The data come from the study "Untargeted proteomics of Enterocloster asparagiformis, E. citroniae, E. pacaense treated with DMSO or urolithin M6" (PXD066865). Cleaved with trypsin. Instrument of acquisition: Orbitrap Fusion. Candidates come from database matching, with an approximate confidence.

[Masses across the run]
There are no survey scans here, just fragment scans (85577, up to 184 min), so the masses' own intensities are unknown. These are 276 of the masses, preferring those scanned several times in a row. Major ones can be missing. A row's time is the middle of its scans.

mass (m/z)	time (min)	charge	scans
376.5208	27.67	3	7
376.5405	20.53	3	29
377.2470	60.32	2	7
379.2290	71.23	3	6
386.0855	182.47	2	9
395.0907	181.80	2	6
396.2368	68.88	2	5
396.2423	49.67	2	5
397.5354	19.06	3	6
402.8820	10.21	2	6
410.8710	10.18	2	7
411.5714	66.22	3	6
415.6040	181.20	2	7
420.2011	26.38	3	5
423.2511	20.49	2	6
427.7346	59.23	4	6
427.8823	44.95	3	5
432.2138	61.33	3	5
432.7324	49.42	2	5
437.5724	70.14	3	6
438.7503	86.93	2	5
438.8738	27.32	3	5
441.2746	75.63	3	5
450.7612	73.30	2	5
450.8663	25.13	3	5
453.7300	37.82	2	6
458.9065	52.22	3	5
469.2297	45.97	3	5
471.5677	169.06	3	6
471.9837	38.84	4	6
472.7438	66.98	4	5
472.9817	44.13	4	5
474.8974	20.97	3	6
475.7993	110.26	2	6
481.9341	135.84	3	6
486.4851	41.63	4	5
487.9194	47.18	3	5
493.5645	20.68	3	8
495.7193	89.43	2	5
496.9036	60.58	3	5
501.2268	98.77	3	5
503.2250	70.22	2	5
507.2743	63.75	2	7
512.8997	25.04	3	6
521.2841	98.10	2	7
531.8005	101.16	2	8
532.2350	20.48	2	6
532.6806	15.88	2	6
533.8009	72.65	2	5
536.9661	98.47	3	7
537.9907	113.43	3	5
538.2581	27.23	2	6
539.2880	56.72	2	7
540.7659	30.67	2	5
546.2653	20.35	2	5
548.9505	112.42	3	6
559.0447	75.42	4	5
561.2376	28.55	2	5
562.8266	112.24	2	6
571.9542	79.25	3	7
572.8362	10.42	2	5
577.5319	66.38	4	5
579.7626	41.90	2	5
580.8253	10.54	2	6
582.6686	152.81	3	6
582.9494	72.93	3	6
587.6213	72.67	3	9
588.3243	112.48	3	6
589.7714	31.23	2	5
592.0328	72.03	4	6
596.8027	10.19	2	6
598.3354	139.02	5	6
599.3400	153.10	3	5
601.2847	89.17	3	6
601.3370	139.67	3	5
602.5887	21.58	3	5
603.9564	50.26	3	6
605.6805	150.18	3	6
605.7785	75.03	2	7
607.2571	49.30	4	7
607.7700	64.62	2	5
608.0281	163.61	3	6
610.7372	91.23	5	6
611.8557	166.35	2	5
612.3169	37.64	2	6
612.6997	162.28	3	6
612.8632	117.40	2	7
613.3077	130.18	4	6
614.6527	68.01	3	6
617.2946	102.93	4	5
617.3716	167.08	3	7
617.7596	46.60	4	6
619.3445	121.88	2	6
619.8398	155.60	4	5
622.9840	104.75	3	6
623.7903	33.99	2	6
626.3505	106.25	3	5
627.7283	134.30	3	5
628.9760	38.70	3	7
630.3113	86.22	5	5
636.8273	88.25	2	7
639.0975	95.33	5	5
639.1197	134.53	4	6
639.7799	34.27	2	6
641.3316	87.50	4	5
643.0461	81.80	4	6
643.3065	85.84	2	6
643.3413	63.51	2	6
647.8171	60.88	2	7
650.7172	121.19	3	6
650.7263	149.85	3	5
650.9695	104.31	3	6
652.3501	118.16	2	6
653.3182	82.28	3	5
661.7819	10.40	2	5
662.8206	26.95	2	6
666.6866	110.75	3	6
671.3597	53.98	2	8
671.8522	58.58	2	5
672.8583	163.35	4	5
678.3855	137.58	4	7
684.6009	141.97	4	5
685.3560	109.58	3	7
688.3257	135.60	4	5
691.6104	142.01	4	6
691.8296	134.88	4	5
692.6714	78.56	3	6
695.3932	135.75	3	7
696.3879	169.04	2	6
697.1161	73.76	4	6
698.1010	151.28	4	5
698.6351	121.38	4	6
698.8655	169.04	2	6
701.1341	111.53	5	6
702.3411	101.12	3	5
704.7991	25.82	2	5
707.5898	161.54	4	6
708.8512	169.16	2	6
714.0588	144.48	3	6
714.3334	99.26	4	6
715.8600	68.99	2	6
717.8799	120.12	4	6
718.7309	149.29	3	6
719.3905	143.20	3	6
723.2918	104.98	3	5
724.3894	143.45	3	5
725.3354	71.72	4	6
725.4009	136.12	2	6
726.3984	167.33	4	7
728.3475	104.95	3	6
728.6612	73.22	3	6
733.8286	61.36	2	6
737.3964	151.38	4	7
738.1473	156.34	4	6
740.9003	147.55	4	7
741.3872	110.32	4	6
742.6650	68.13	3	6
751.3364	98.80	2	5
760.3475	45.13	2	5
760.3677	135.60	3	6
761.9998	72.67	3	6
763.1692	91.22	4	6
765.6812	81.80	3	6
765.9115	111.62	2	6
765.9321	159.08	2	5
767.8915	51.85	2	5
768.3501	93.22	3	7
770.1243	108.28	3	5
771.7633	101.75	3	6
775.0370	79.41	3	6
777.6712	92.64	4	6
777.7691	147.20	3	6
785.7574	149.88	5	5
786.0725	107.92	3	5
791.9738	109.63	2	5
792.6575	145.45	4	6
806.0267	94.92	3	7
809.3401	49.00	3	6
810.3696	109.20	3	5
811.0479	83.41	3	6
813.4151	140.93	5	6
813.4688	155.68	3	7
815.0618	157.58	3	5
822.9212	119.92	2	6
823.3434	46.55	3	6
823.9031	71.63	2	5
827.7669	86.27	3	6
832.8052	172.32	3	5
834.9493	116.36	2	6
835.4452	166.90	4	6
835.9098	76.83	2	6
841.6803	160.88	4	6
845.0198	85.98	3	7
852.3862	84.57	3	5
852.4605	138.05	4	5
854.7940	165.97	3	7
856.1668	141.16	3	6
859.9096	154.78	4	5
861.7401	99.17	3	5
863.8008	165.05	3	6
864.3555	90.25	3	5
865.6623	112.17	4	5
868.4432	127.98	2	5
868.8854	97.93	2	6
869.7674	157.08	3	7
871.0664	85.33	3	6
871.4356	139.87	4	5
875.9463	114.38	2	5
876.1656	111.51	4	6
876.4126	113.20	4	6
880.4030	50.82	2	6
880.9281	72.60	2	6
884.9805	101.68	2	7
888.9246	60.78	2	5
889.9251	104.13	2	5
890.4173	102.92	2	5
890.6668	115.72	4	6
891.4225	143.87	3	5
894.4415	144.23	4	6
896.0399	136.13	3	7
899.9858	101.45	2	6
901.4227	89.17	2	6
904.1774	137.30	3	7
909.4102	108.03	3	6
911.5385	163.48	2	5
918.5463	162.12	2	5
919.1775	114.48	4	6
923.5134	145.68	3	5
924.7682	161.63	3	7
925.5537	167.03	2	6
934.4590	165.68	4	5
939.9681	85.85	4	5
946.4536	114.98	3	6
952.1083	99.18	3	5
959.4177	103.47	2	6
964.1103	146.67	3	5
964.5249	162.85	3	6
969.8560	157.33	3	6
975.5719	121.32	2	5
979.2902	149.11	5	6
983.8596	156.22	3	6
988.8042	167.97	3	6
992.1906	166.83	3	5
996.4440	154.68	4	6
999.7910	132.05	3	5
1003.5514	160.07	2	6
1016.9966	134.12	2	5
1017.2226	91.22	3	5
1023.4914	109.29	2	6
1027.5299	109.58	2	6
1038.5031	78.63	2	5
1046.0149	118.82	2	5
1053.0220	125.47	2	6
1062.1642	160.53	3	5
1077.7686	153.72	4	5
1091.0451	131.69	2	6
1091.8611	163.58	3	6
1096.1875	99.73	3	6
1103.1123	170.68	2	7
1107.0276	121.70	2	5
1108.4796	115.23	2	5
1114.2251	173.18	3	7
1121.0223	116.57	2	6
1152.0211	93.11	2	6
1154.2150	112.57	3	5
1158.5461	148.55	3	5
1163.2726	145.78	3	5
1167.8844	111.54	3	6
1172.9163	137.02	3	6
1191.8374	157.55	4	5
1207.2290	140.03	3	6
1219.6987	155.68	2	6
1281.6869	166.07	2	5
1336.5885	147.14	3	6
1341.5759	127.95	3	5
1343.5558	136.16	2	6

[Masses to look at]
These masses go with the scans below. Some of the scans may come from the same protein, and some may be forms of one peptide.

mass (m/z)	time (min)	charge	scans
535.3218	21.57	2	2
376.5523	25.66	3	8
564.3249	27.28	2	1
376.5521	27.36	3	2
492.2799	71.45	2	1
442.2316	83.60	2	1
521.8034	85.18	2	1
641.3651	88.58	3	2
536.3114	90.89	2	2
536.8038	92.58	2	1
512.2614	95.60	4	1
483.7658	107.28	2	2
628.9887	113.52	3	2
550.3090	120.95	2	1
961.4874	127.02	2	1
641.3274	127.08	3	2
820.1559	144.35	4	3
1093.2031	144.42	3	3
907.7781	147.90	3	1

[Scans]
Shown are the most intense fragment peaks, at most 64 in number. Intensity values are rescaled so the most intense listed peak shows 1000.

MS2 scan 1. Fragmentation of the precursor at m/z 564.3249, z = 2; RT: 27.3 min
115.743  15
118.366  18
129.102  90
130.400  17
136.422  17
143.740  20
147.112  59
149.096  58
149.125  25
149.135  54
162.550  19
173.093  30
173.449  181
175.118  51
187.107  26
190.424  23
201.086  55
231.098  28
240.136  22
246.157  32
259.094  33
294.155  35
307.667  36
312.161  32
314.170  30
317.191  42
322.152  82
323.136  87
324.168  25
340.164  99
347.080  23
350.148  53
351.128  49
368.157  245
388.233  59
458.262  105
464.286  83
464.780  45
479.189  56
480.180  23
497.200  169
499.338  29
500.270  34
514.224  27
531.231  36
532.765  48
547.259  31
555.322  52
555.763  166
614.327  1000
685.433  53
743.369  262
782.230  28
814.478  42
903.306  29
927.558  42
Best hit: AEIEK(cm)RPVK, 40%; something else, 60%
Peak identities:
115.743  15 none
118.366  18 none
129.102  90 y1-H2O
130.400  17 none
136.422  17 none
143.740  20 none
147.112  59 y1
149.096  58 none
149.125  25 none
149.135  54 none
162.550  19 none
173.093  30 a2
173.449  181 none
175.118  51 none
187.107  26 none
190.424  23 none
201.086  55 b2
231.098  28 none
240.136  22 none
246.157  32 none
259.094  33 none
294.155  35 none
307.667  36 none
312.161  32 none
314.170  30 b3
317.191  42 none
322.152  82 none
323.136  87 none
324.168  25 none
340.164  99 none
347.080  23 none
350.148  53 none
351.128  49 none
368.157  245 none
388.233  59 none
458.262  105 none
464.286  83 y7++
464.780  45 none
479.189  56 none
480.180  23 none
497.200  169 none
499.338  29 y4
500.270  34 none
514.224  27 none
531.231  36 none
532.765  48 none
547.259  31 none
555.322  52 precursor-H2O++
555.763  166 none
614.327  1000 none
685.433  53 y5
743.369  262 none
782.230  28 none
814.478  42 y6
903.306  29 none
927.558  42 y7

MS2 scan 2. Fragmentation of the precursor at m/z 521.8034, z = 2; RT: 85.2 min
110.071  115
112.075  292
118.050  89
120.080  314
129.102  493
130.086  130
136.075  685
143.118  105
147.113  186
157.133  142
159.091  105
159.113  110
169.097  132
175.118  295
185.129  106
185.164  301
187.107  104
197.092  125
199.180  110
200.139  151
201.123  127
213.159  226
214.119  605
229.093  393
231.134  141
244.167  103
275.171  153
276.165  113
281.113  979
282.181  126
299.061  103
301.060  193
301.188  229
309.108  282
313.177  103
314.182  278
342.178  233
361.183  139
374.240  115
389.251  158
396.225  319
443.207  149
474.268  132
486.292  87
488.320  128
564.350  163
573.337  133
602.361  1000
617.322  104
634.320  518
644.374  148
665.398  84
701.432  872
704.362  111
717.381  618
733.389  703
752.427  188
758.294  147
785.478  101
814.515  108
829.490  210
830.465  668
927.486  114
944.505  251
Best hit: GGNLVNVLTR, 99%
Peak identities:
110.071  115 none
112.075  292 none
118.050  89 none
120.080  314 none
129.102  493 none
130.086  130 none
136.075  685 none
143.118  105 none
147.113  186 none
157.133  142 none
159.091  105 none
159.113  110 none
169.097  132 none
175.118  295 y1
185.129  106 none
185.164  301 none
187.107  104 none
197.092  125 none
199.180  110 none
200.139  151 none
201.123  127 none
213.159  226 none
214.119  605 none
229.093  393 b3
231.134  141 none
244.167  103 none
275.171  153 none
276.165  113 y2
281.113  979 none
282.181  126 none
299.061  103 none
301.060  193 none
301.188  229 none
309.108  282 none
313.177  103 none
314.182  278 a4
342.178  233 b4
361.183  139 none
374.240  115 none
389.251  158 y3
396.225  319 none
443.207  149 none
474.268  132 none
486.292  87 none
488.320  128 y4
564.350  163 none
573.337  133 none
602.361  1000 y5
617.322  104 none
634.320  518 none
644.374  148 none
665.398  84 none
701.432  872 y6
704.362  111 none
717.381  618 none
733.389  703 none
752.427  188 none
758.294  147 none
785.478  101 none
814.515  108 y7
829.490  210 none
830.465  668 none
927.486  114 none
944.505  251 none
Looks chimeric with: VNIDDLVQK/2 at m/z 522.29, with y1 147.113; b2 214.119; y2 275.171; y3 374.240; y6 717.381; y7 830.465; y8 944.505

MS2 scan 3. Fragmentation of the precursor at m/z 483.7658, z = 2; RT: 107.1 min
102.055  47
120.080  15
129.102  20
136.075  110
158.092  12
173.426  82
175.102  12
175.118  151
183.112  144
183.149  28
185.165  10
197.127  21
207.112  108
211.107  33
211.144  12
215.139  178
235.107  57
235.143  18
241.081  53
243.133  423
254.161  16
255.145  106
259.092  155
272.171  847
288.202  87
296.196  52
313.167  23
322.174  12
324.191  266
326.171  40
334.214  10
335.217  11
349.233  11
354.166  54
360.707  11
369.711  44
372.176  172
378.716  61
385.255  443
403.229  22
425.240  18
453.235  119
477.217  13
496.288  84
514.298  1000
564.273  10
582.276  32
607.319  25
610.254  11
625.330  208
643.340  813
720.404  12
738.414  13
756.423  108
Best hit: (pyro)-QVLEEIPR, 99%
Peak identities:
102.055  47 Imm-E
120.080  15 none
129.102  20 none
136.075  110 none
158.092  12 y1-NH3
173.426  82 none
175.102  12 none
175.118  151 y1
183.112  144 a2
183.149  28 int IP-CO
185.165  10 none
197.127  21 none
207.112  108 none
211.107  33 b2
211.144  12 int IP
215.139  178 int LE-CO
235.107  57 none
235.143  18 none
241.081  53 int EE-H2O
243.133  423 int LE
254.161  16 y2-H2O
255.145  106 y2-NH3
259.092  155 int EE
272.171  847 y2
288.202  87 none
296.196  52 a3
313.167  23 y5-H2O++
322.174  12 y5++
324.191  266 b3
326.171  40 none
334.214  10 none
335.217  11 none
349.233  11 none
354.166  54 int LEE-H2O
360.707  11 none
369.711  44 y6-H2O++
372.176  172 int LEE
378.716  61 y6++
385.255  443 y3
403.229  22 none
425.240  18 a4
453.235  119 b4
477.217  13 none
496.288  84 y4-H2O
514.298  1000 y4
564.273  10 none
582.276  32 b5
607.319  25 none
610.254  11 none
625.330  208 y5-H2O
643.340  813 y5
720.404  12 none
738.414  13 y6-H2O
756.423  108 y6

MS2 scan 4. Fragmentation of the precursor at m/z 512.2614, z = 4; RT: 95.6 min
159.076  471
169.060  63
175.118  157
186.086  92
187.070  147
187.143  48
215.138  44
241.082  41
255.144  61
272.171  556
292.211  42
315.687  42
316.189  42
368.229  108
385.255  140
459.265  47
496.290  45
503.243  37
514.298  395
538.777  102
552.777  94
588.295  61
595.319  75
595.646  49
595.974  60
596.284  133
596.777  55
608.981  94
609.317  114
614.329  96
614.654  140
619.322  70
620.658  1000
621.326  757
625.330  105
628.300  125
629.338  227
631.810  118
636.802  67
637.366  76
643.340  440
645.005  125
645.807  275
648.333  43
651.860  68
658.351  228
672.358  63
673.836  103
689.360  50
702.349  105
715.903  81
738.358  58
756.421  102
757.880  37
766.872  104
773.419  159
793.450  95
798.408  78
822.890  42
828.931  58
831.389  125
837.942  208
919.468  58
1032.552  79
Against scan 3, this peptide measures about 1079.50 Da heavier. The peaks in common include that scan's y1, y2, y3, y4, y5 and y6.
Best hit: DAGQEDKYRQVLEEIPR, 99%
Peak identities:
159.076  471 a2
169.060  63 b2-H2O
175.118  157 y1
186.086  92 int GQ
187.070  147 b2
187.143  48 none
215.138  44 none
241.082  41 none
255.144  61 y2-NH3
272.171  556 y2
292.211  42 none
315.687  42 none
316.189  42 none
368.229  108 y3-NH3
385.255  140 y3
459.265  47 none
496.290  45 y4-H2O
503.243  37 none
514.298  395 y4
538.777  102 none
552.777  94 none
588.295  61 none
595.319  75 none
595.646  49 none
595.974  60 none
596.284  133 none
596.777  55 none
608.981  94 none
609.317  114 none
614.329  96 none
614.654  140 none
619.322  70 none
620.658  1000 y15+++
621.326  757 none
625.330  105 y5-H2O
628.300  125 none
629.338  227 none
631.810  118 none
636.802  67 b11-H2O++
637.366  76 none
643.340  440 y5
645.005  125 none
645.807  275 b11++
648.333  43 none
651.860  68 y10++
658.351  228 none
672.358  63 none
673.836  103 none
689.360  50 none
702.349  105 b12++
715.903  81 y11++
738.358  58 none
756.421  102 y6
757.880  37 none
766.872  104 b13++
773.419  159 y12++
793.450  95 none
798.408  78 none
822.890  42 none
828.931  58 y13-H2O++
831.389  125 b14++
837.942  208 y13++
919.468  58 none
1032.552  79 none

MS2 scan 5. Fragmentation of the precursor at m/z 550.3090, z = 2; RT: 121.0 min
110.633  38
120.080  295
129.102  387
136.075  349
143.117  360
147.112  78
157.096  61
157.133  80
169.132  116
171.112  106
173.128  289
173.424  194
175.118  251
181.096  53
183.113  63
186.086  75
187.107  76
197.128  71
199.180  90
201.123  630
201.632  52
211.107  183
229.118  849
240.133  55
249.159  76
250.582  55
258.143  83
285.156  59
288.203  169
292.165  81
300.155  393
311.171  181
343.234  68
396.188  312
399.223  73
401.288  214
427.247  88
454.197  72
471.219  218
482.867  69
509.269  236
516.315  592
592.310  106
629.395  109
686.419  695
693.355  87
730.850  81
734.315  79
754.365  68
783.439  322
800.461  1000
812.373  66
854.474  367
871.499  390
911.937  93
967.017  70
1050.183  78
Best hit: (fo)-SIANGIDIIR, 80%; S(fo)IANGIDIIR, 10%
These differ only in where the modification sits.
Peak identities (first sequence):
110.633  38 none
120.080  295 none
129.102  387 none
136.075  349 none
143.117  360 int GI-CO
147.112  78 none
157.096  61 none
157.133  80 none
169.132  116 none
171.112  106 int GI
173.128  289 none
173.424  194 none
175.118  251 y1
181.096  53 none
183.113  63 none
186.086  75 int AN
187.107  76 none
197.128  71 none
199.180  90 none
201.123  630 a2
201.632  52 none
211.107  183 b2-H2O
229.118  849 b2
240.133  55 none
249.159  76 none
250.582  55 none
258.143  83 none
285.156  59 int NGI
288.203  169 y2
292.165  81 none
300.155  393 b3
311.171  181 none
343.234  68 none
396.188  312 b4-H2O
399.223  73 int GIDI
401.288  214 y3
427.247  88 y8-H2O++
454.197  72 b5-NH3
471.219  218 b5
482.867  69 none
509.269  236 none
516.315  592 y4
592.310  106 none
629.395  109 y5
686.419  695 y6
693.355  87 none
730.850  81 none
734.315  79 none
754.365  68 none
783.439  322 y7-NH3
800.461  1000 y7
812.373  66 none
854.474  367 y8-NH3
871.499  390 y8
911.937  93 none
967.017  70 none
1050.183  78 none

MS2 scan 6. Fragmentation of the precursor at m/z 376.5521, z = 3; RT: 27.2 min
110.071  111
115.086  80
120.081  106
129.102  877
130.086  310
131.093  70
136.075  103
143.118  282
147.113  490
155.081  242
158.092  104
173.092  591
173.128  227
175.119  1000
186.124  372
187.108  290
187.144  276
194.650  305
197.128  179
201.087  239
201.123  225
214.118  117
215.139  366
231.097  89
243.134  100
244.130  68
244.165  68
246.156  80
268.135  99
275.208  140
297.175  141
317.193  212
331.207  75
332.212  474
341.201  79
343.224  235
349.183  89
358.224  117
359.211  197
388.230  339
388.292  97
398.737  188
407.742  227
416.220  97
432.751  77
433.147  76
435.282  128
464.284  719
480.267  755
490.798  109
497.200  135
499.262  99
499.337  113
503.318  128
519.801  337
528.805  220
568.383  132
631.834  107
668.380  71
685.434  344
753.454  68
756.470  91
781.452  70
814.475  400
Best hit: AEIEK(cm)RPVK, 75%; something else, 25%
Peak identities:
110.071  111 none
115.086  80 none
120.081  106 none
129.102  877 y1-H2O
130.086  310 y1-NH3
131.093  70 none
136.075  103 none
143.118  282 none
147.113  490 y1
155.081  242 none
158.092  104 none
173.092  591 a2
173.128  227 none
175.119  1000 none
186.124  372 none
187.108  290 none
187.144  276 none
194.650  305 none
197.128  179 none
201.087  239 b2
201.123  225 none
214.118  117 none
215.139  366 none
231.097  89 none
243.134  100 none
244.130  68 none
244.165  68 none
246.156  80 none
268.135  99 none
275.208  140 none
297.175  141 none
317.193  212 none
331.207  75 none
332.212  474 none
341.201  79 none
343.224  235 y5++
349.183  89 none
358.224  117 none
359.211  197 none
388.230  339 none
388.292  97 none
398.737  188 y6-H2O++
407.742  227 y6++
416.220  97 none
432.751  77 none
433.147  76 none
435.282  128 none
464.284  719 y7++
480.267  755 none
490.798  109 none
497.200  135 none
499.262  99 none
499.337  113 y4
503.318  128 none
519.801  337 y8-H2O++
528.805  220 y8++
568.383  132 none
631.834  107 none
668.380  71 none
685.434  344 y5
753.454  68 none
756.470  91 none
781.452  70 none
814.475  400 y6

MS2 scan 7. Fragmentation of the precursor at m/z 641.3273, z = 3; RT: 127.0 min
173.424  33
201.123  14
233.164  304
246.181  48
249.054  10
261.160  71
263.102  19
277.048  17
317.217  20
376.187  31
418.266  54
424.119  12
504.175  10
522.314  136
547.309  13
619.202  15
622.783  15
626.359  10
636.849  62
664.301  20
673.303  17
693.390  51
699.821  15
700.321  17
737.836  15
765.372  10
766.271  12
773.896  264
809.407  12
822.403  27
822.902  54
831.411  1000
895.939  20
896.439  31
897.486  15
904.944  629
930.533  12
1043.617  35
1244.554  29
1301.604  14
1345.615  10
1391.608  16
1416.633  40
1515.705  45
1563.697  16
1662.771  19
Best hit: IFDC[+58.0055]LNDIRNLETAVK, 90%
Peak identities:
173.424  33 none
201.123  14 y4-NH3++
233.164  304 a2
246.181  48 y2
249.054  10 int DC[+58.0055]-CO
261.160  71 b2
263.102  19 int FD
277.048  17 int DC[+58.0055]
317.217  20 y3
376.187  31 b3
418.266  54 y4
424.119  12 int FDC[+58.0055]
504.175  10 int DC[+58.0055]LN
522.314  136 y9++
547.309  13 y5
619.202  15 none
622.783  15 none
626.359  10 none
636.849  62 y11++
664.301  20 none
673.303  17 none
693.390  51 y12++
699.821  15 none
700.321  17 none
737.836  15 none
765.372  10 none
766.271  12 none
773.896  264 y13++
809.407  12 none
822.403  27 y14-H2O++
822.902  54 y14-NH3++
831.411  1000 y14++
895.939  20 y15-H2O++
896.439  31 y15-NH3++
897.486  15 none
904.944  629 y15++
930.533  12 y8
1043.617  35 y9
1244.554  29 none
1301.604  14 none
1345.615  10 none
1391.608  16 none
1416.633  40 none
1515.705  45 none
1563.697  16 none
1662.771  19 none

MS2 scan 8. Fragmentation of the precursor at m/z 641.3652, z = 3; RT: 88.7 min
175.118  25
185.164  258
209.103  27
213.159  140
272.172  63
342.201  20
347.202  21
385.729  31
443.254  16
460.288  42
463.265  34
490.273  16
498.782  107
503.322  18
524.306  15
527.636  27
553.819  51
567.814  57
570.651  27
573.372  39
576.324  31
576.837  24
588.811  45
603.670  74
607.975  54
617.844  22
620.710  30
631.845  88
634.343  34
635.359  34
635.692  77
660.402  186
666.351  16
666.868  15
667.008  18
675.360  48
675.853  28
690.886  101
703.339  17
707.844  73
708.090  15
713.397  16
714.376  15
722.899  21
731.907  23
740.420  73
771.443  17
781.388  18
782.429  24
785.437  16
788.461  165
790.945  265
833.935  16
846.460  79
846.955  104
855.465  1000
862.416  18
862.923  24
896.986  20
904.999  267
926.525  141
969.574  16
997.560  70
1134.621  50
Best hit: IVETVLRDAHQSLLATR, 99%
Peak identities:
175.118  25 y1
185.164  258 a2
209.103  27 int AH
213.159  140 b2
272.172  63 none
342.201  20 b3
347.202  21 y3
385.729  31 y7-H2O++
443.254  16 b4
460.288  42 y4
463.265  34 y8++
490.273  16 none
498.782  107 y9++
503.322  18 none
524.306  15 b5-H2O
527.636  27 y14+++
553.819  51 none
567.814  57 b10++
570.651  27 none
573.372  39 y5
576.324  31 none
576.837  24 none
588.811  45 none
603.670  74 y16+++
607.975  54 none
617.844  22 none
620.710  30 none
631.845  88 b11++
634.343  34 y11++
635.359  34 precursor-H2O+++
635.692  77 precursor-NH3+++
660.402  186 y6
666.351  16 b12-H2O++
666.868  15 none
667.008  18 none
675.360  48 b12++
675.853  28 none
690.886  101 y12++
703.339  17 none
707.844  73 none
708.090  15 none
713.397  16 none
714.376  15 none
722.899  21 b13-H2O++
731.907  23 b13++
740.420  73 y13++
771.443  17 y7-NH3
781.388  18 none
782.429  24 y14-NH3++
785.437  16 none
788.461  165 y7
790.945  265 y14++
833.935  16 none
846.460  79 y15-H2O++
846.955  104 y15-NH3++
855.465  1000 y15++
862.416  18 none
862.923  24 none
896.986  20 none
904.999  267 y16++
926.525  141 b8
969.574  16 a9
997.560  70 b9
1134.621  50 b10

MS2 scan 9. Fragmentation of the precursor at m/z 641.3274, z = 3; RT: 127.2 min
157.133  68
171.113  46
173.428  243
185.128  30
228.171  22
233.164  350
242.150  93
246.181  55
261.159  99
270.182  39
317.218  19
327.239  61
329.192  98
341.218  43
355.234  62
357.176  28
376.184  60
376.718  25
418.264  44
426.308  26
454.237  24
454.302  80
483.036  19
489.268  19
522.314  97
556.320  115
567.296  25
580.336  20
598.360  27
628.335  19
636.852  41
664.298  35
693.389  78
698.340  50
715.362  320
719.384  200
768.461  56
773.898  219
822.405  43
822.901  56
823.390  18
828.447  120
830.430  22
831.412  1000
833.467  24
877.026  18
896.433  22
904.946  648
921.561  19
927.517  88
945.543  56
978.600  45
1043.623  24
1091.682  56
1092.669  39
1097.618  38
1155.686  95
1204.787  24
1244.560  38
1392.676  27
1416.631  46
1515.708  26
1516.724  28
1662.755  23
The same precursor as scan 7 and at about the same time. Recurring here: scan 7's y4, y9, y9++, y11++, y12++, y13++, y14++ and y15++.
Best hit: IFDC[+58.0055]LNDIRNLETAVK, 90%
Peak identities:
157.133  68 none
171.113  46 int AV
173.428  243 none
185.128  30 none
228.171  22 y2-H2O
233.164  350 a2
242.150  93 none
246.181  55 y2
261.159  99 b2
270.182  39 none
317.218  19 y3
327.239  61 none
329.192  98 none
341.218  43 none
355.234  62 none
357.176  28 int NLE
376.184  60 b3
376.718  25 none
418.264  44 y4
426.308  26 none
454.237  24 none
454.302  80 none
483.036  19 none
489.268  19 none
522.314  97 y9++
556.320  115 none
567.296  25 none
580.336  20 none
598.360  27 none
628.335  19 y11-NH3++
636.852  41 y11++
664.298  35 none
693.389  78 y12++
698.340  50 none
715.362  320 none
719.384  200 none
768.461  56 none
773.898  219 y13++
822.405  43 y14-H2O++
822.901  56 y14-NH3++
823.390  18 none
828.447  120 none
830.430  22 none
831.412  1000 y14++
833.467  24 none
877.026  18 none
896.433  22 y15-NH3++
904.946  648 y15++
921.561  19 none
927.517  88 none
945.543  56 none
978.600  45 none
1043.623  24 y9
1091.682  56 none
1092.669  39 none
1097.618  38 none
1155.686  95 none
1204.787  24 none
1244.560  38 none
1392.676  27 none
1416.631  46 none
1515.708  26 none
1516.724  28 none
1662.755  23 none

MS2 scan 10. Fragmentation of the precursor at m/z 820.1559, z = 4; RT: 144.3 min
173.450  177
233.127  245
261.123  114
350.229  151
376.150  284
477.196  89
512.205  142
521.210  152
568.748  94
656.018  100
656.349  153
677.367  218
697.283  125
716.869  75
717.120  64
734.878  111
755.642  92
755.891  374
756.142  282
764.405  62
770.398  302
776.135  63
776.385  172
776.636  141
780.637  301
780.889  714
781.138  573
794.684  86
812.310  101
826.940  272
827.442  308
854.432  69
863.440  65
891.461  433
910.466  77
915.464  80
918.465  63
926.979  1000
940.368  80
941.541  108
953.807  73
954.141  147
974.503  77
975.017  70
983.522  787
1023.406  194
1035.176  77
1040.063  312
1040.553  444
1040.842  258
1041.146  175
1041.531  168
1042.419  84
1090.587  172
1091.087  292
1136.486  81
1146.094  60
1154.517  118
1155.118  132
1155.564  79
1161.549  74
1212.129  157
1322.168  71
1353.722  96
Best hit: GTPYDTGYDQTLLAEIADHFQPIRDEALK, 99%
Peak identities:
173.450  177 none
233.127  245 none
261.123  114 none
350.229  151 none
376.150  284 int PYD
477.196  89 int TPYD
512.205  142 none
521.210  152 none
568.748  94 none
656.018  100 y17+++
656.349  153 y17+++ iso1
677.367  218 y11++
697.283  125 int PYDTGY
716.869  75 none
717.120  64 none
734.878  111 y12++
755.642  92 none
755.891  374 none
756.142  282 none
764.405  62 none
770.398  302 y13++
776.135  63 none
776.385  172 none
776.636  141 none
780.637  301 y27++++
780.889  714 y27++++ iso1
781.138  573 y27++++ iso2
794.684  86 none
812.310  101 none
826.940  272 y14++
827.442  308 y14++ iso1
854.432  69 none
863.440  65 none
891.461  433 y15++
910.466  77 none
915.464  80 y24+++
918.465  63 y16-NH3++
926.979  1000 y16++
940.368  80 none
941.541  108 y8
953.807  73 y25+++
954.141  147 y25+++ iso1
974.503  77 none
975.017  70 y17-NH3++
983.522  787 y17++
1023.406  194 none
1035.176  77 none
1040.063  312 y18++
1040.553  444 none
1040.842  258 none
1041.146  175 none
1041.531  168 none
1042.419  84 none
1090.587  172 y19++
1091.087  292 y19++ iso1
1136.486  81 none
1146.094  60 y20-NH3++
1154.517  118 none
1155.118  132 none
1155.564  79 none
1161.549  74 none
1212.129  157 y21++
1322.168  71 y23++
1353.722  96 y11

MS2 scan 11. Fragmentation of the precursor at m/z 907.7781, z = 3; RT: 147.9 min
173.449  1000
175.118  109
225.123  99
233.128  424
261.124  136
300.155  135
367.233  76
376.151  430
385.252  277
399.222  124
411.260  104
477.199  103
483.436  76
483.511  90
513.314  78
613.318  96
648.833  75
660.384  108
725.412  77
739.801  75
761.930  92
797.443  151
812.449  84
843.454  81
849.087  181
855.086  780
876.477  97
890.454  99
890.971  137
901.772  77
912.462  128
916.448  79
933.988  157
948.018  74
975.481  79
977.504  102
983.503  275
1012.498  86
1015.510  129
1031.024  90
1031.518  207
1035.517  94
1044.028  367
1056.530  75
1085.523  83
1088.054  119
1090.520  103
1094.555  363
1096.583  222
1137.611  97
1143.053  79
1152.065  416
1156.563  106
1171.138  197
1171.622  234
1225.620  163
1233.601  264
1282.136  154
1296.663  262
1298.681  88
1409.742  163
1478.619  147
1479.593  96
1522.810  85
Against scan 10, the neutral mass is about 556.28 Da lighter. Moved by the same mass, divided by the ion's charge: scan 10's y8 to 385.252 (y3 here), y11 to 797.443 (y6 here), y11++ to 399.222 (y6++ here), y15++ to 613.318 (y10++ here), y16++ to 648.833 (y11++ here).
Best hit: GTPYDTGYDQTLLAEIADHFQPIR, 99%
Peak identities:
173.449  1000 none
175.118  109 y1
225.123  99 none
233.128  424 int PY-CO
261.124  136 int PY
300.155  135 int IAD
367.233  76 none
376.151  430 int PYD
385.252  277 y3
399.222  124 y6++
411.260  104 none
477.199  103 int TPYD
483.436  76 none
483.511  90 none
513.314  78 y4
613.318  96 y10++
648.833  75 y11++
660.384  108 y5
725.412  77 none
739.801  75 none
761.930  92 y13++
797.443  151 y6
812.449  84 y14++
843.454  81 none
849.087  181 none
855.086  780 y22+++
876.477  97 y15++
890.454  99 none
890.971  137 none
901.772  77 precursor-H2O+++
912.462  128 y7
916.448  79 none
933.988  157 y16++
948.018  74 none
975.481  79 none
977.504  102 none
983.503  275 y8
1012.498  86 none
1015.510  129 y17++
1031.024  90 none
1031.518  207 none
1035.517  94 y18-NH3++
1044.028  367 y18++
1056.530  75 none
1085.523  83 none
1088.054  119 none
1090.520  103 none
1094.555  363 y19++
1096.583  222 y9
1137.611  97 none
1143.053  79 y20-H2O++
1152.065  416 y20++
1156.563  106 none
1171.138  197 none
1171.622  234 none
1225.620  163 y10
1233.601  264 y21++
1282.136  154 y22++
1296.663  262 y11
1298.681  88 none
1409.742  163 y12
1478.619  147 none
1479.593  96 none
1522.810  85 y13

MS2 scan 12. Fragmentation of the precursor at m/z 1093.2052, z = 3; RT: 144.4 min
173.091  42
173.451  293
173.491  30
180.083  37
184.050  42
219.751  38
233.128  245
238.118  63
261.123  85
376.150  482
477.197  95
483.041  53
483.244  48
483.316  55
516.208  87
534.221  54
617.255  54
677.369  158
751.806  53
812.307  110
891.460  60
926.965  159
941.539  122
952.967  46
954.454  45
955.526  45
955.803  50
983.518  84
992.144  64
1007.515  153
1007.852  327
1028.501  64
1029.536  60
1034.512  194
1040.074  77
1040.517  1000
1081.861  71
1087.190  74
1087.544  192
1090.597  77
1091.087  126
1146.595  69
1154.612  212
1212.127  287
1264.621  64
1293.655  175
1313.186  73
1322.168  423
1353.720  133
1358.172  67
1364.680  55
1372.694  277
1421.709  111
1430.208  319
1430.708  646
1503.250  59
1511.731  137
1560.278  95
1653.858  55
Same neutral mass as scan 10, in a different charge state and at about the same time. Recurring here: that scan's y11++, y15++, y16++, y17++, y18++, y19++, y21++ and y23++.
Best hit: GTPYDTGYDQTLLAEIADHFQPIRDEALK, 99%
Peak identities:
173.091  42 none
173.451  293 none
173.491  30 none
180.083  37 none
184.050  42 none
219.751  38 none
233.128  245 int PY-CO
238.118  63 b3-H2O
261.123  85 int PY
376.150  482 int PYD
477.197  95 int TPYD
483.041  53 none
483.244  48 none
483.316  55 none
516.208  87 b5-H2O
534.221  54 b5
617.255  54 b6-H2O
677.369  158 y11++
751.806  53 none
812.307  110 none
891.460  60 y15++
926.965  159 y16++
941.539  122 y8
952.967  46 none
954.454  45 none
955.526  45 none
955.803  50 none
983.518  84 y17++
992.144  64 none
1007.515  153 none
1007.852  327 none
1028.501  64 none
1029.536  60 none
1034.512  194 none
1040.074  77 y18++
1040.517  1000 y27+++
1081.861  71 none
1087.190  74 precursor-H2O+++
1087.544  192 precursor-NH3+++
1090.597  77 y19++
1091.087  126 none
1146.595  69 none
1154.612  212 y20++
1212.127  287 y21++
1264.621  64 none
1293.655  175 y22++
1313.186  73 y23-H2O++
1322.168  423 y23++
1353.720  133 y11
1358.172  67 none
1364.680  55 none
1372.694  277 y24++
1421.709  111 y25-NH3++
1430.208  319 y25++
1430.708  646 y25++ iso1
1503.250  59 y26-NH3++
1511.731  137 y26++
1560.278  95 y27++
1653.858  55 none

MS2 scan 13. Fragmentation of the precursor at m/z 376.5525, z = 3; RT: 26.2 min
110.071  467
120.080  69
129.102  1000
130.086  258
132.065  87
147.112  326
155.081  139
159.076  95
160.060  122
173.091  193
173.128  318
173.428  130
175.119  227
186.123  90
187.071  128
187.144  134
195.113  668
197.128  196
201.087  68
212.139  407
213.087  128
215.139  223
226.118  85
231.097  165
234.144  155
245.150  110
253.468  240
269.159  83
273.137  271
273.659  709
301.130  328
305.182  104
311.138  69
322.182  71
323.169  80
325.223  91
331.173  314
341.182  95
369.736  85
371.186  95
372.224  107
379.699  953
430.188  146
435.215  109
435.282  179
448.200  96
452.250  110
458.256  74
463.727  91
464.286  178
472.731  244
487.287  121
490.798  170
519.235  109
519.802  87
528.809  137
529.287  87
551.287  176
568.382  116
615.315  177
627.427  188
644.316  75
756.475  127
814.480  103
Best hit: unknown

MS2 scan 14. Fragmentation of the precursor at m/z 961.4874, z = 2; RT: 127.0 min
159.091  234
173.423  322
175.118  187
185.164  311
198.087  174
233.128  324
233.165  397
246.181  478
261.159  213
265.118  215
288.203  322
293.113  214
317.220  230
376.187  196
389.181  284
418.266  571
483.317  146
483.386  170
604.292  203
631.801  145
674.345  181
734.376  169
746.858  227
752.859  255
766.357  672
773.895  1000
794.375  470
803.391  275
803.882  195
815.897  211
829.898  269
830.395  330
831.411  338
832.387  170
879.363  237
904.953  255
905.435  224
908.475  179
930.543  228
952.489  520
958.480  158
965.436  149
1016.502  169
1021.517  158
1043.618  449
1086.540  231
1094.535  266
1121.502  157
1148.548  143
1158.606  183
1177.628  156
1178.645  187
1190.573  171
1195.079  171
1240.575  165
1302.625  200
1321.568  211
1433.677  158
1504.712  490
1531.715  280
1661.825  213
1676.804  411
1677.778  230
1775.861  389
The same neutral mass as scan 9, in a different charge state and at about the same time. The peaks in common include that scan's b3, y2, y3, y4, y9, y13++, y14++ and y15++.
Best hit: IFDC[+58.0055]LNDIRNLETAVK, 90%
Peak identities:
159.091  234 none
173.423  322 none
175.118  187 none
185.164  311 none
198.087  174 none
233.128  324 none
233.165  397 a2
246.181  478 y2
261.159  213 b2
265.118  215 none
288.203  322 none
293.113  214 none
317.220  230 y3
376.187  196 b3
389.181  284 none
418.266  571 y4
483.317  146 none
483.386  170 none
604.292  203 none
631.801  145 b10++
674.345  181 none
734.376  169 none
746.858  227 none
752.859  255 b12++
766.357  672 none
773.895  1000 y13++
794.375  470 b13-H2O++
803.391  275 b13++
803.882  195 none
815.897  211 none
829.898  269 b14-H2O++
830.395  330 b14-NH3++
831.411  338 y14++
832.387  170 none
879.363  237 b7
904.953  255 y15++
905.435  224 none
908.475  179 none
930.543  228 y8
952.489  520 precursor-H2O++
958.480  158 none
965.436  149 none
1016.502  169 none
1021.517  158 none
1043.618  449 y9
1086.540  231 none
1094.535  266 none
1121.502  157 none
1148.548  143 b9
1158.606  183 none
1177.628  156 none
1178.645  187 none
1190.573  171 none
1195.079  171 none
1240.575  165 none
1302.625  200 none
1321.568  211 none
1433.677  158 none
1504.712  490 b12
1531.715  280 none
1661.825  213 y14
1676.804  411 b14
1677.778  230 none
1775.861  389 b15

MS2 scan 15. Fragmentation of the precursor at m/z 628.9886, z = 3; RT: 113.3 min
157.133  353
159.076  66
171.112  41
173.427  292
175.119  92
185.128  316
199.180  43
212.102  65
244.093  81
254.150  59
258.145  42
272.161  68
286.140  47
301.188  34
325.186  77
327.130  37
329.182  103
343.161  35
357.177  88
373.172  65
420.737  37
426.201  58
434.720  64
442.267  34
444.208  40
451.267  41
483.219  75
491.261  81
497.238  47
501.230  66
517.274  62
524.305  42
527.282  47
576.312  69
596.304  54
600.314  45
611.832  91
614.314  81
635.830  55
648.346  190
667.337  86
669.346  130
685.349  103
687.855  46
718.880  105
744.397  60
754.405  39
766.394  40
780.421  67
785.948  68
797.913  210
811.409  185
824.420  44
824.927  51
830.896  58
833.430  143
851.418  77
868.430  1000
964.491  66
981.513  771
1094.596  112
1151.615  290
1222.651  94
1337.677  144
Best hit: not identified

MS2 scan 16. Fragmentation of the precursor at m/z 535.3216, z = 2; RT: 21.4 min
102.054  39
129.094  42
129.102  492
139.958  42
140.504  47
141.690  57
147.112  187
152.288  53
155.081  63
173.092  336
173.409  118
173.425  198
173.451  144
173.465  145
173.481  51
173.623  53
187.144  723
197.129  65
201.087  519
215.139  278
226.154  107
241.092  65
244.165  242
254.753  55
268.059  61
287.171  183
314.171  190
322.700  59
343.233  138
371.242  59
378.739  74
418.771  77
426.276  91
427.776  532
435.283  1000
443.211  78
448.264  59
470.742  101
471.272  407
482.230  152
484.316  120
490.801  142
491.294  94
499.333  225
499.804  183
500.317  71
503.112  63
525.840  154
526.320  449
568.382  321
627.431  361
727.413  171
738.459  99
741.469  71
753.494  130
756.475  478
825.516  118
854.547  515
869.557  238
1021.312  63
Best hit: AEIEKRPVK, 99%
Peak identities:
102.054  39 Imm-E
129.094  42 none
129.102  492 y1-H2O
139.958  42 none
140.504  47 none
141.690  57 none
147.112  187 y1
152.288  53 none
155.081  63 none
173.092  336 a2
173.409  118 none
173.425  198 none
173.451  144 none
173.465  145 none
173.481  51 none
173.623  53 none
187.144  723 none
197.129  65 int PV
201.087  519 b2
215.139  278 none
226.154  107 none
241.092  65 none
244.165  242 none
254.753  55 none
268.059  61 none
287.171  183 none
314.171  190 b3
322.700  59 none
343.233  138 y3
371.242  59 none
378.739  74 y6++
418.771  77 none
426.276  91 y7-H2O++
427.776  532 none
435.283  1000 y7++
443.211  78 b4
448.264  59 none
470.742  101 none
471.272  407 none
482.230  152 none
484.316  120 none
490.801  142 y8-H2O++
491.294  94 y8-NH3++
499.333  225 y4
499.804  183 y8++
500.317  71 none
503.112  63 none
525.840  154 none
526.320  449 precursor-H2O++
568.382  321 none
627.431  361 y5
727.413  171 b6
738.459  99 y6-H2O
741.469  71 none
753.494  130 none
756.475  478 y6
825.516  118 none
854.547  515 none
869.557  238 y7
1021.312  63 none

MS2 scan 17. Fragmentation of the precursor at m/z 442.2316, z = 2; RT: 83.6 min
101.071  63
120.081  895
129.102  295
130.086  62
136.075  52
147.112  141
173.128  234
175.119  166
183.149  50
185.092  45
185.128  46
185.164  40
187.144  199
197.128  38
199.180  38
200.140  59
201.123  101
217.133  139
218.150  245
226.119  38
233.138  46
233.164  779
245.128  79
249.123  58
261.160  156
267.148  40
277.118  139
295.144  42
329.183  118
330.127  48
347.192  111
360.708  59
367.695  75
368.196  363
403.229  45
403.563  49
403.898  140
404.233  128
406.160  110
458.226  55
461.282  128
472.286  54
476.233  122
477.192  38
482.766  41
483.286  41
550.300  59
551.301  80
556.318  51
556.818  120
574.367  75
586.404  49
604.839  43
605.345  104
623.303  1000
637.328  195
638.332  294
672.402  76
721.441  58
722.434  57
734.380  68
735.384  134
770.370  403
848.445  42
Best hit: LFFEEAK, 99%
Peak identities:
101.071  63 none
120.081  895 Imm-F
129.102  295 y1-H2O
130.086  62 y1-NH3
136.075  52 none
147.112  141 y1
173.128  234 none
175.119  166 none
183.149  50 none
185.092  45 none
185.128  46 none
185.164  40 none
187.144  199 none
197.128  38 none
199.180  38 none
200.140  59 y2-H2O
201.123  101 y2-NH3
217.133  139 none
218.150  245 y2
226.119  38 none
233.138  46 none
233.164  779 a2
245.128  79 none
249.123  58 int FE-CO
261.160  156 b2
267.148  40 int FF-CO
277.118  139 int FE
295.144  42 int FF
329.183  118 y3-H2O
330.127  48 int EEA
347.192  111 y3
360.708  59 none
367.695  75 none
368.196  363 none
403.229  45 none
403.563  49 none
403.898  140 none
404.233  128 none
406.160  110 int FEE
458.226  55 y4-H2O
461.282  128 none
472.286  54 none
476.233  122 y4
477.192  38 none
482.766  41 none
483.286  41 none
550.300  59 none
551.301  80 none
556.318  51 none
556.818  120 none
574.367  75 none
586.404  49 none
604.839  43 none
605.345  104 none
623.303  1000 y5
637.328  195 none
638.332  294 none
672.402  76 none
721.441  58 none
722.434  57 none
734.380  68 none
735.384  134 none
770.370  403 y6
848.445  42 none

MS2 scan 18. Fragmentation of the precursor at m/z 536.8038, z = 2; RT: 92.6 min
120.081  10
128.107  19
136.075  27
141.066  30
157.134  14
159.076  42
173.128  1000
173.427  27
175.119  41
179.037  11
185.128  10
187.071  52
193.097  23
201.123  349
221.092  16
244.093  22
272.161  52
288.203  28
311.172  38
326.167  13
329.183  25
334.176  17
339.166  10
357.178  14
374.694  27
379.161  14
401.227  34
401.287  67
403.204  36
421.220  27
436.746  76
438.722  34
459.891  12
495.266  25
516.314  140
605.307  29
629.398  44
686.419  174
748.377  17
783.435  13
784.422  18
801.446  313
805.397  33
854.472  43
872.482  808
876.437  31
Best hit: SIAN(deam)GIDIIR, 99%
Peak identities:
120.081  10 none
128.107  19 none
136.075  27 none
141.066  30 none
157.134  14 int IA-CO
159.076  42 int AN(deam)-CO
173.128  1000 a2
173.427  27 none
175.119  41 y1
179.037  11 none
185.128  10 int IA
187.071  52 int AN(deam)
193.097  23 none
201.123  349 b2
221.092  16 none
244.093  22 int AN(deam)G
272.161  52 b3
288.203  28 y2
311.172  38 none
326.167  13 none
329.183  25 none
334.176  17 none
339.166  10 none
357.178  14 int IAN(deam)G
374.694  27 none
379.161  14 none
401.227  34 y7++
401.287  67 y3
403.204  36 none
421.220  27 none
436.746  76 y8++
438.722  34 none
459.891  12 none
495.266  25 none
516.314  140 y4
605.307  29 none
629.398  44 y5
686.419  174 y6
748.377  17 none
783.435  13 y7-H2O
784.422  18 y7-NH3
801.446  313 y7
805.397  33 none
854.472  43 y8-H2O
872.482  808 y8
876.437  31 none

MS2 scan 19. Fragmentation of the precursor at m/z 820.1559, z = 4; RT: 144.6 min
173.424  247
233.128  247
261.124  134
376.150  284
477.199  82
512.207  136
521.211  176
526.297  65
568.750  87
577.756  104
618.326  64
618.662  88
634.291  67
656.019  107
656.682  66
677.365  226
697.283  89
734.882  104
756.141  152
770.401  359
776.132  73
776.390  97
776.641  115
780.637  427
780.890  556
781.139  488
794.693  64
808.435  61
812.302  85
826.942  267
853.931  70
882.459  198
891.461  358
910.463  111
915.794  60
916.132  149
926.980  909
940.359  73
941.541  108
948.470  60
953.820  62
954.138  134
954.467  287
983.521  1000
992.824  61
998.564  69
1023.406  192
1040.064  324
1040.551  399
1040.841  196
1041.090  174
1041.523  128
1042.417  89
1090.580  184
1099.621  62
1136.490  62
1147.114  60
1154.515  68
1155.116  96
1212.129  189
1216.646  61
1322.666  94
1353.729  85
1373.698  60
Same precursor as scan 10 and at about the same time. The peaks in common include scan 10's y16++, y17++, y17+++, y18++, y19++, y21++, y25+++ and y27++++.
Best hit: GTPYDTGYDQTLLAEIADHFQPIRDEALK, 90%
Peak identities:
173.424  247 none
233.128  247 int PY-CO
261.124  134 int PY
376.150  284 int PYD
477.199  82 int TPYD
512.207  136 none
521.211  176 none
526.297  65 y9-H2O++
568.750  87 none
577.756  104 none
618.326  64 y16+++
618.662  88 y16+++ iso1
634.291  67 none
656.019  107 y17+++
656.682  66 none
677.365  226 y11++
697.283  89 int PYDTGY
734.882  104 y12++
756.141  152 none
770.401  359 y13++
776.132  73 none
776.390  97 none
776.641  115 none
780.637  427 y27++++
780.890  556 y27++++ iso1
781.139  488 y27++++ iso2
794.693  64 none
808.435  61 y21+++
812.302  85 none
826.942  267 y14++
853.931  70 none
882.459  198 y15-H2O++
891.461  358 y15++
910.463  111 none
915.794  60 none
916.132  149 none
926.980  909 y16++
940.359  73 none
941.541  108 y8
948.470  60 none
953.820  62 y25+++
954.138  134 none
954.467  287 none
983.521  1000 y17++
992.824  61 none
998.564  69 none
1023.406  192 none
1040.064  324 y18++
1040.551  399 none
1040.841  196 none
1041.090  174 none
1041.523  128 none
1042.417  89 none
1090.580  184 y19++
1099.621  62 none
1136.490  62 none
1147.114  60 none
1154.515  68 none
1155.116  96 none
1212.129  189 y21++
1216.646  61 none
1322.666  94 none
1353.729  85 y11
1373.698  60 none

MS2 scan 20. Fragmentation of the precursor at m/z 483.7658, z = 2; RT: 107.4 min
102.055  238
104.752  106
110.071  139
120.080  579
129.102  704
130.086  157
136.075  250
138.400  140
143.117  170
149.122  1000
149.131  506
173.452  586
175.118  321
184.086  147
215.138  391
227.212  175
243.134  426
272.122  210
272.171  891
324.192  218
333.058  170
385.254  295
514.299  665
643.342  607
Same precursor as scan 3 and at about the same time. Recurring here: that scan's b3, y1, y2, y3, y4 and y5.
Best hit: (pyro)-QVLEEIPR, 99%
Peak identities:
102.055  238 Imm-E
104.752  106 none
110.071  139 none
120.080  579 none
129.102  704 none
130.086  157 none
136.075  250 none
138.400  140 none
143.117  170 none
149.122  1000 none
149.131  506 none
173.452  586 none
175.118  321 y1
184.086  147 none
215.138  391 none
227.212  175 none
243.134  426 none
272.122  210 none
272.171  891 y2
324.192  218 b3
333.058  170 none
385.254  295 y3
514.299  665 y4
643.342  607 y5

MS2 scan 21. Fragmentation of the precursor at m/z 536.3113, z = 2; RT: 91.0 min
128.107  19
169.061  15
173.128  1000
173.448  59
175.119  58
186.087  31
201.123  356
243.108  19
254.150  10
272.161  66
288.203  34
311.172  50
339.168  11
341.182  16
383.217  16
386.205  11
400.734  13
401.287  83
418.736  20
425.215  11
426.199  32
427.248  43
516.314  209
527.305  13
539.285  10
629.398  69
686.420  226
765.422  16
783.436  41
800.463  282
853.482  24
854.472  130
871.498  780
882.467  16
Relative to scan 18, the neutral mass is about 0.99 Da lighter. Recurring here: that scan's b2, b3, y1, y2, y3, y4, y5 and y6. Moved by the same mass, divided by the ion's charge: that scan's y7 to 800.463, y7++ to 400.734, y8 to 871.498.
Best hit: SIANGIDIIR, 99%
Peak identities:
128.107  19 none
169.061  15 none
173.128  1000 a2
173.448  59 none
175.119  58 y1
186.087  31 int AN
201.123  356 b2
243.108  19 int ANG
254.150  10 b3-H2O
272.161  66 b3
288.203  34 y2
311.172  50 none
339.168  11 none
341.182  16 none
383.217  16 none
386.205  11 b4
400.734  13 y7++
401.287  83 y3
418.736  20 none
425.215  11 b5-H2O
426.199  32 b5-NH3
427.248  43 y8-H2O++
516.314  209 y4
527.305  13 precursor-H2O++
539.285  10 b6-NH3
629.398  69 y5
686.420  226 y6
765.422  16 none
783.436  41 y7-NH3
800.463  282 y7
853.482  24 y8-H2O
854.472  130 y8-NH3
871.498  780 y8
882.467  16 none

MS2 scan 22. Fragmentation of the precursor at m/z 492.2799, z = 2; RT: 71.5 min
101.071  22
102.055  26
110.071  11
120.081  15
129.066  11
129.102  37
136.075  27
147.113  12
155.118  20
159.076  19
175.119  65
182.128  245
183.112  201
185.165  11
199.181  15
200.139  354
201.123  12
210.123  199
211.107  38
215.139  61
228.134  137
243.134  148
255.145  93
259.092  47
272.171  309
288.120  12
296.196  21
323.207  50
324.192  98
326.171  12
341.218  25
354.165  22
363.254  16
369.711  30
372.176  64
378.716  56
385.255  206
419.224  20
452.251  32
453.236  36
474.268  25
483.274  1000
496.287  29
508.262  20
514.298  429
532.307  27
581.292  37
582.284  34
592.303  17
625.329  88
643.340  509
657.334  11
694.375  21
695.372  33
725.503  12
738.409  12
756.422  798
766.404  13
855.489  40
Relative to scan 3, this peptide measures about 17.03 Da heavier. Recurring here: scan 3's y1, y2, y3, y4, y5, y6 and y6++. Moved by the same mass: that scan's b2 to 228.134, b3 to 341.218.
Best hit: QVLEEIPR, 99%
Peak identities:
101.071  22 a1
102.055  26 Imm-E
110.071  11 none
120.081  15 none
129.066  11 none
129.102  37 none
136.075  27 none
147.113  12 none
155.118  20 none
159.076  19 none
175.119  65 y1
182.128  245 none
183.112  201 none
185.165  11 none
199.181  15 none
200.139  354 a2
201.123  12 none
210.123  199 b2-H2O
211.107  38 b2-NH3
215.139  61 int LE-CO
228.134  137 b2
243.134  148 int LE
255.145  93 y2-NH3
259.092  47 int EE
272.171  309 y2
288.120  12 none
296.196  21 none
323.207  50 b3-H2O
324.192  98 b3-NH3
326.171  12 none
341.218  25 b3
354.165  22 int LEE-H2O
363.254  16 none
369.711  30 y6-H2O++
372.176  64 int LEE
378.716  56 y6++
385.255  206 y3
419.224  20 none
452.251  32 b4-H2O
453.236  36 b4-NH3
474.268  25 none
483.274  1000 precursor-H2O++
496.287  29 y4-H2O
508.262  20 none
514.298  429 y4
532.307  27 none
581.292  37 b5-H2O
582.284  34 none
592.303  17 none
625.329  88 y5-H2O
643.340  509 y5
657.334  11 none
694.375  21 b6-H2O
695.372  33 none
725.503  12 none
738.409  12 y6-H2O
756.422  798 y6
766.404  13 none
855.489  40 y7

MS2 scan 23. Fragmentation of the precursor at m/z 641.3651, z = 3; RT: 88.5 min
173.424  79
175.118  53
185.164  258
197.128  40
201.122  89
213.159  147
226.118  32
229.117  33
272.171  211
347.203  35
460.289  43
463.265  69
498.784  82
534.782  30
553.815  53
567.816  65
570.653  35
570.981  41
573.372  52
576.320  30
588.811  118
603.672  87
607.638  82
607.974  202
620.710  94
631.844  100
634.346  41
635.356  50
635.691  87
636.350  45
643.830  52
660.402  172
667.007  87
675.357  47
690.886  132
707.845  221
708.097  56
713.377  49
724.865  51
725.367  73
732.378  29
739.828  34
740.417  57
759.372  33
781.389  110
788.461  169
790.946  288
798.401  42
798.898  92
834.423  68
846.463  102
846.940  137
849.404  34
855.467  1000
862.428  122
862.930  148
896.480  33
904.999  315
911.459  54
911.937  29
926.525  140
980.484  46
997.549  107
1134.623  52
The same precursor as scan 8 and at about the same time. The peaks in common include scan 8's y9++, y11++, y12++, y13++, y14++, y15++, y16++ and y16+++.
Best hit: IVETVLRDAHQSLLATR, 99%
Peak identities:
173.424  79 none
175.118  53 y1
185.164  258 a2
197.128  40 none
201.122  89 int TV
213.159  147 b2
226.118  32 none
229.117  33 int VE
272.171  211 none
347.203  35 y3
460.289  43 y4
463.265  69 y8++
498.784  82 y9++
534.782  30 none
553.815  53 none
567.816  65 b10++
570.653  35 none
570.981  41 none
573.372  52 y5
576.320  30 none
588.811  118 none
603.672  87 y16+++
607.638  82 none
607.974  202 none
620.710  94 none
631.844  100 b11++
634.346  41 y11++
635.356  50 precursor-H2O+++
635.691  87 precursor-NH3+++
636.350  45 none
643.830  52 none
660.402  172 y6
667.007  87 none
675.357  47 b12++
690.886  132 y12++
707.845  221 none
708.097  56 none
713.377  49 none
724.865  51 none
725.367  73 none
732.378  29 none
739.828  34 none
740.417  57 y13++
759.372  33 none
781.389  110 none
788.461  169 y7
790.946  288 y14++
798.401  42 none
798.898  92 none
834.423  68 none
846.463  102 y15-H2O++
846.940  137 none
849.404  34 none
855.467  1000 y15++
862.428  122 none
862.930  148 none
896.480  33 y16-NH3++
904.999  315 y16++
911.459  54 none
911.937  29 none
926.525  140 b8
980.484  46 none
997.549  107 none
1134.623  52 b10

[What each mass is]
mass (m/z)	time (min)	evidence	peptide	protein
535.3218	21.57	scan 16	AEIEKRPVK	Oxaloacetate decarboxylase alpha subunit (A0AA41K5X9)
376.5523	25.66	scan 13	unknown	-
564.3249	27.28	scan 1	AEIEK(cm)RPVK (only a guess)	Oxaloacetate decarboxylase alpha subunit (A0AA41K5X9), if the peptide is right
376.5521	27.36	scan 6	AEIEK(cm)RPVK (uncertain)	Oxaloacetate decarboxylase alpha subunit (A0AA41K5X9), if the peptide is right
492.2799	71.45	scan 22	QVLEEIPR	a variant or close relative of Oxaloacetate decarboxylase alpha subunit (A0AA41K5X9)
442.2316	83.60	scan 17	LFFEEAK	ade
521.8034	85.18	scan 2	GGNLVNVLTR	ade
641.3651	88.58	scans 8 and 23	IVETVLRDAHQSLLATR	Oxaloacetate decarboxylase alpha subunit (A0AA41K5X9)
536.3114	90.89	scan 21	SIANGIDIIR	a variant or close relative of Oxaloacetate decarboxylase alpha subunit (A0AA41K5X9)
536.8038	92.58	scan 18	SIAN(deam)GIDIIR	a variant or close relative of Oxaloacetate decarboxylase alpha subunit (A0AA41K5X9)
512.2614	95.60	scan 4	DAGQEDKYRQVLEEIPR	a variant or close relative of Oxaloacetate decarboxylase alpha subunit (A0AA41K5X9)
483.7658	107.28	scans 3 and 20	(pyro)-QVLEEIPR	a variant or close relative of Oxaloacetate decarboxylase alpha subunit (A0AA41K5X9)
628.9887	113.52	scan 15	unknown	-
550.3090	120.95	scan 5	(fo)-SIANGIDIIR (site uncertain)	a variant or close relative of Oxaloacetate decarboxylase alpha subunit (A0AA41K5X9)
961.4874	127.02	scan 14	IFDC[+58.0055]LNDIRNLETAVK	a variant or close relative of Oxaloacetate decarboxylase alpha subunit (A0AA41K5X9)
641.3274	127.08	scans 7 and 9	IFDC[+58.0055]LNDIRNLETAVK	a variant or close relative of Oxaloacetate decarboxylase alpha subunit (A0AA41K5X9)
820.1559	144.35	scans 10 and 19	GTPYDTGYDQTLLAEIADHFQPIRDEALK	a variant or close relative of Oxaloacetate decarboxylase alpha subunit (A0AA41K5X9)
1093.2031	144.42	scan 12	GTPYDTGYDQTLLAEIADHFQPIRDEALK	a variant or close relative of Oxaloacetate decarboxylase alpha subunit (A0AA41K5X9)
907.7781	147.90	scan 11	GTPYDTGYDQTLLAEIADHFQPIR	a variant or close relative of Oxaloacetate decarboxylase alpha subunit (A0AA41K5X9)

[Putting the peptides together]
- Scans 2 and 17: 2 peptides of Adenine deaminase (ade, C0D849, [Clostridium] asparagiforme). These scans cover residues 27-36 and 125-131 of its 595 residues.
- Scans 3, 4, 5, 7, 8, 9, 10, 11, 12, 14, 16, 18, 19, 20, 21, 22 and 23: 8 peptides of Oxaloacetate decarboxylase alpha subunit (ABID13_002800, A0AA41K5X9, Enterocloster citroniae) or of its close relatives. Scans 1 and 6 may belong here too.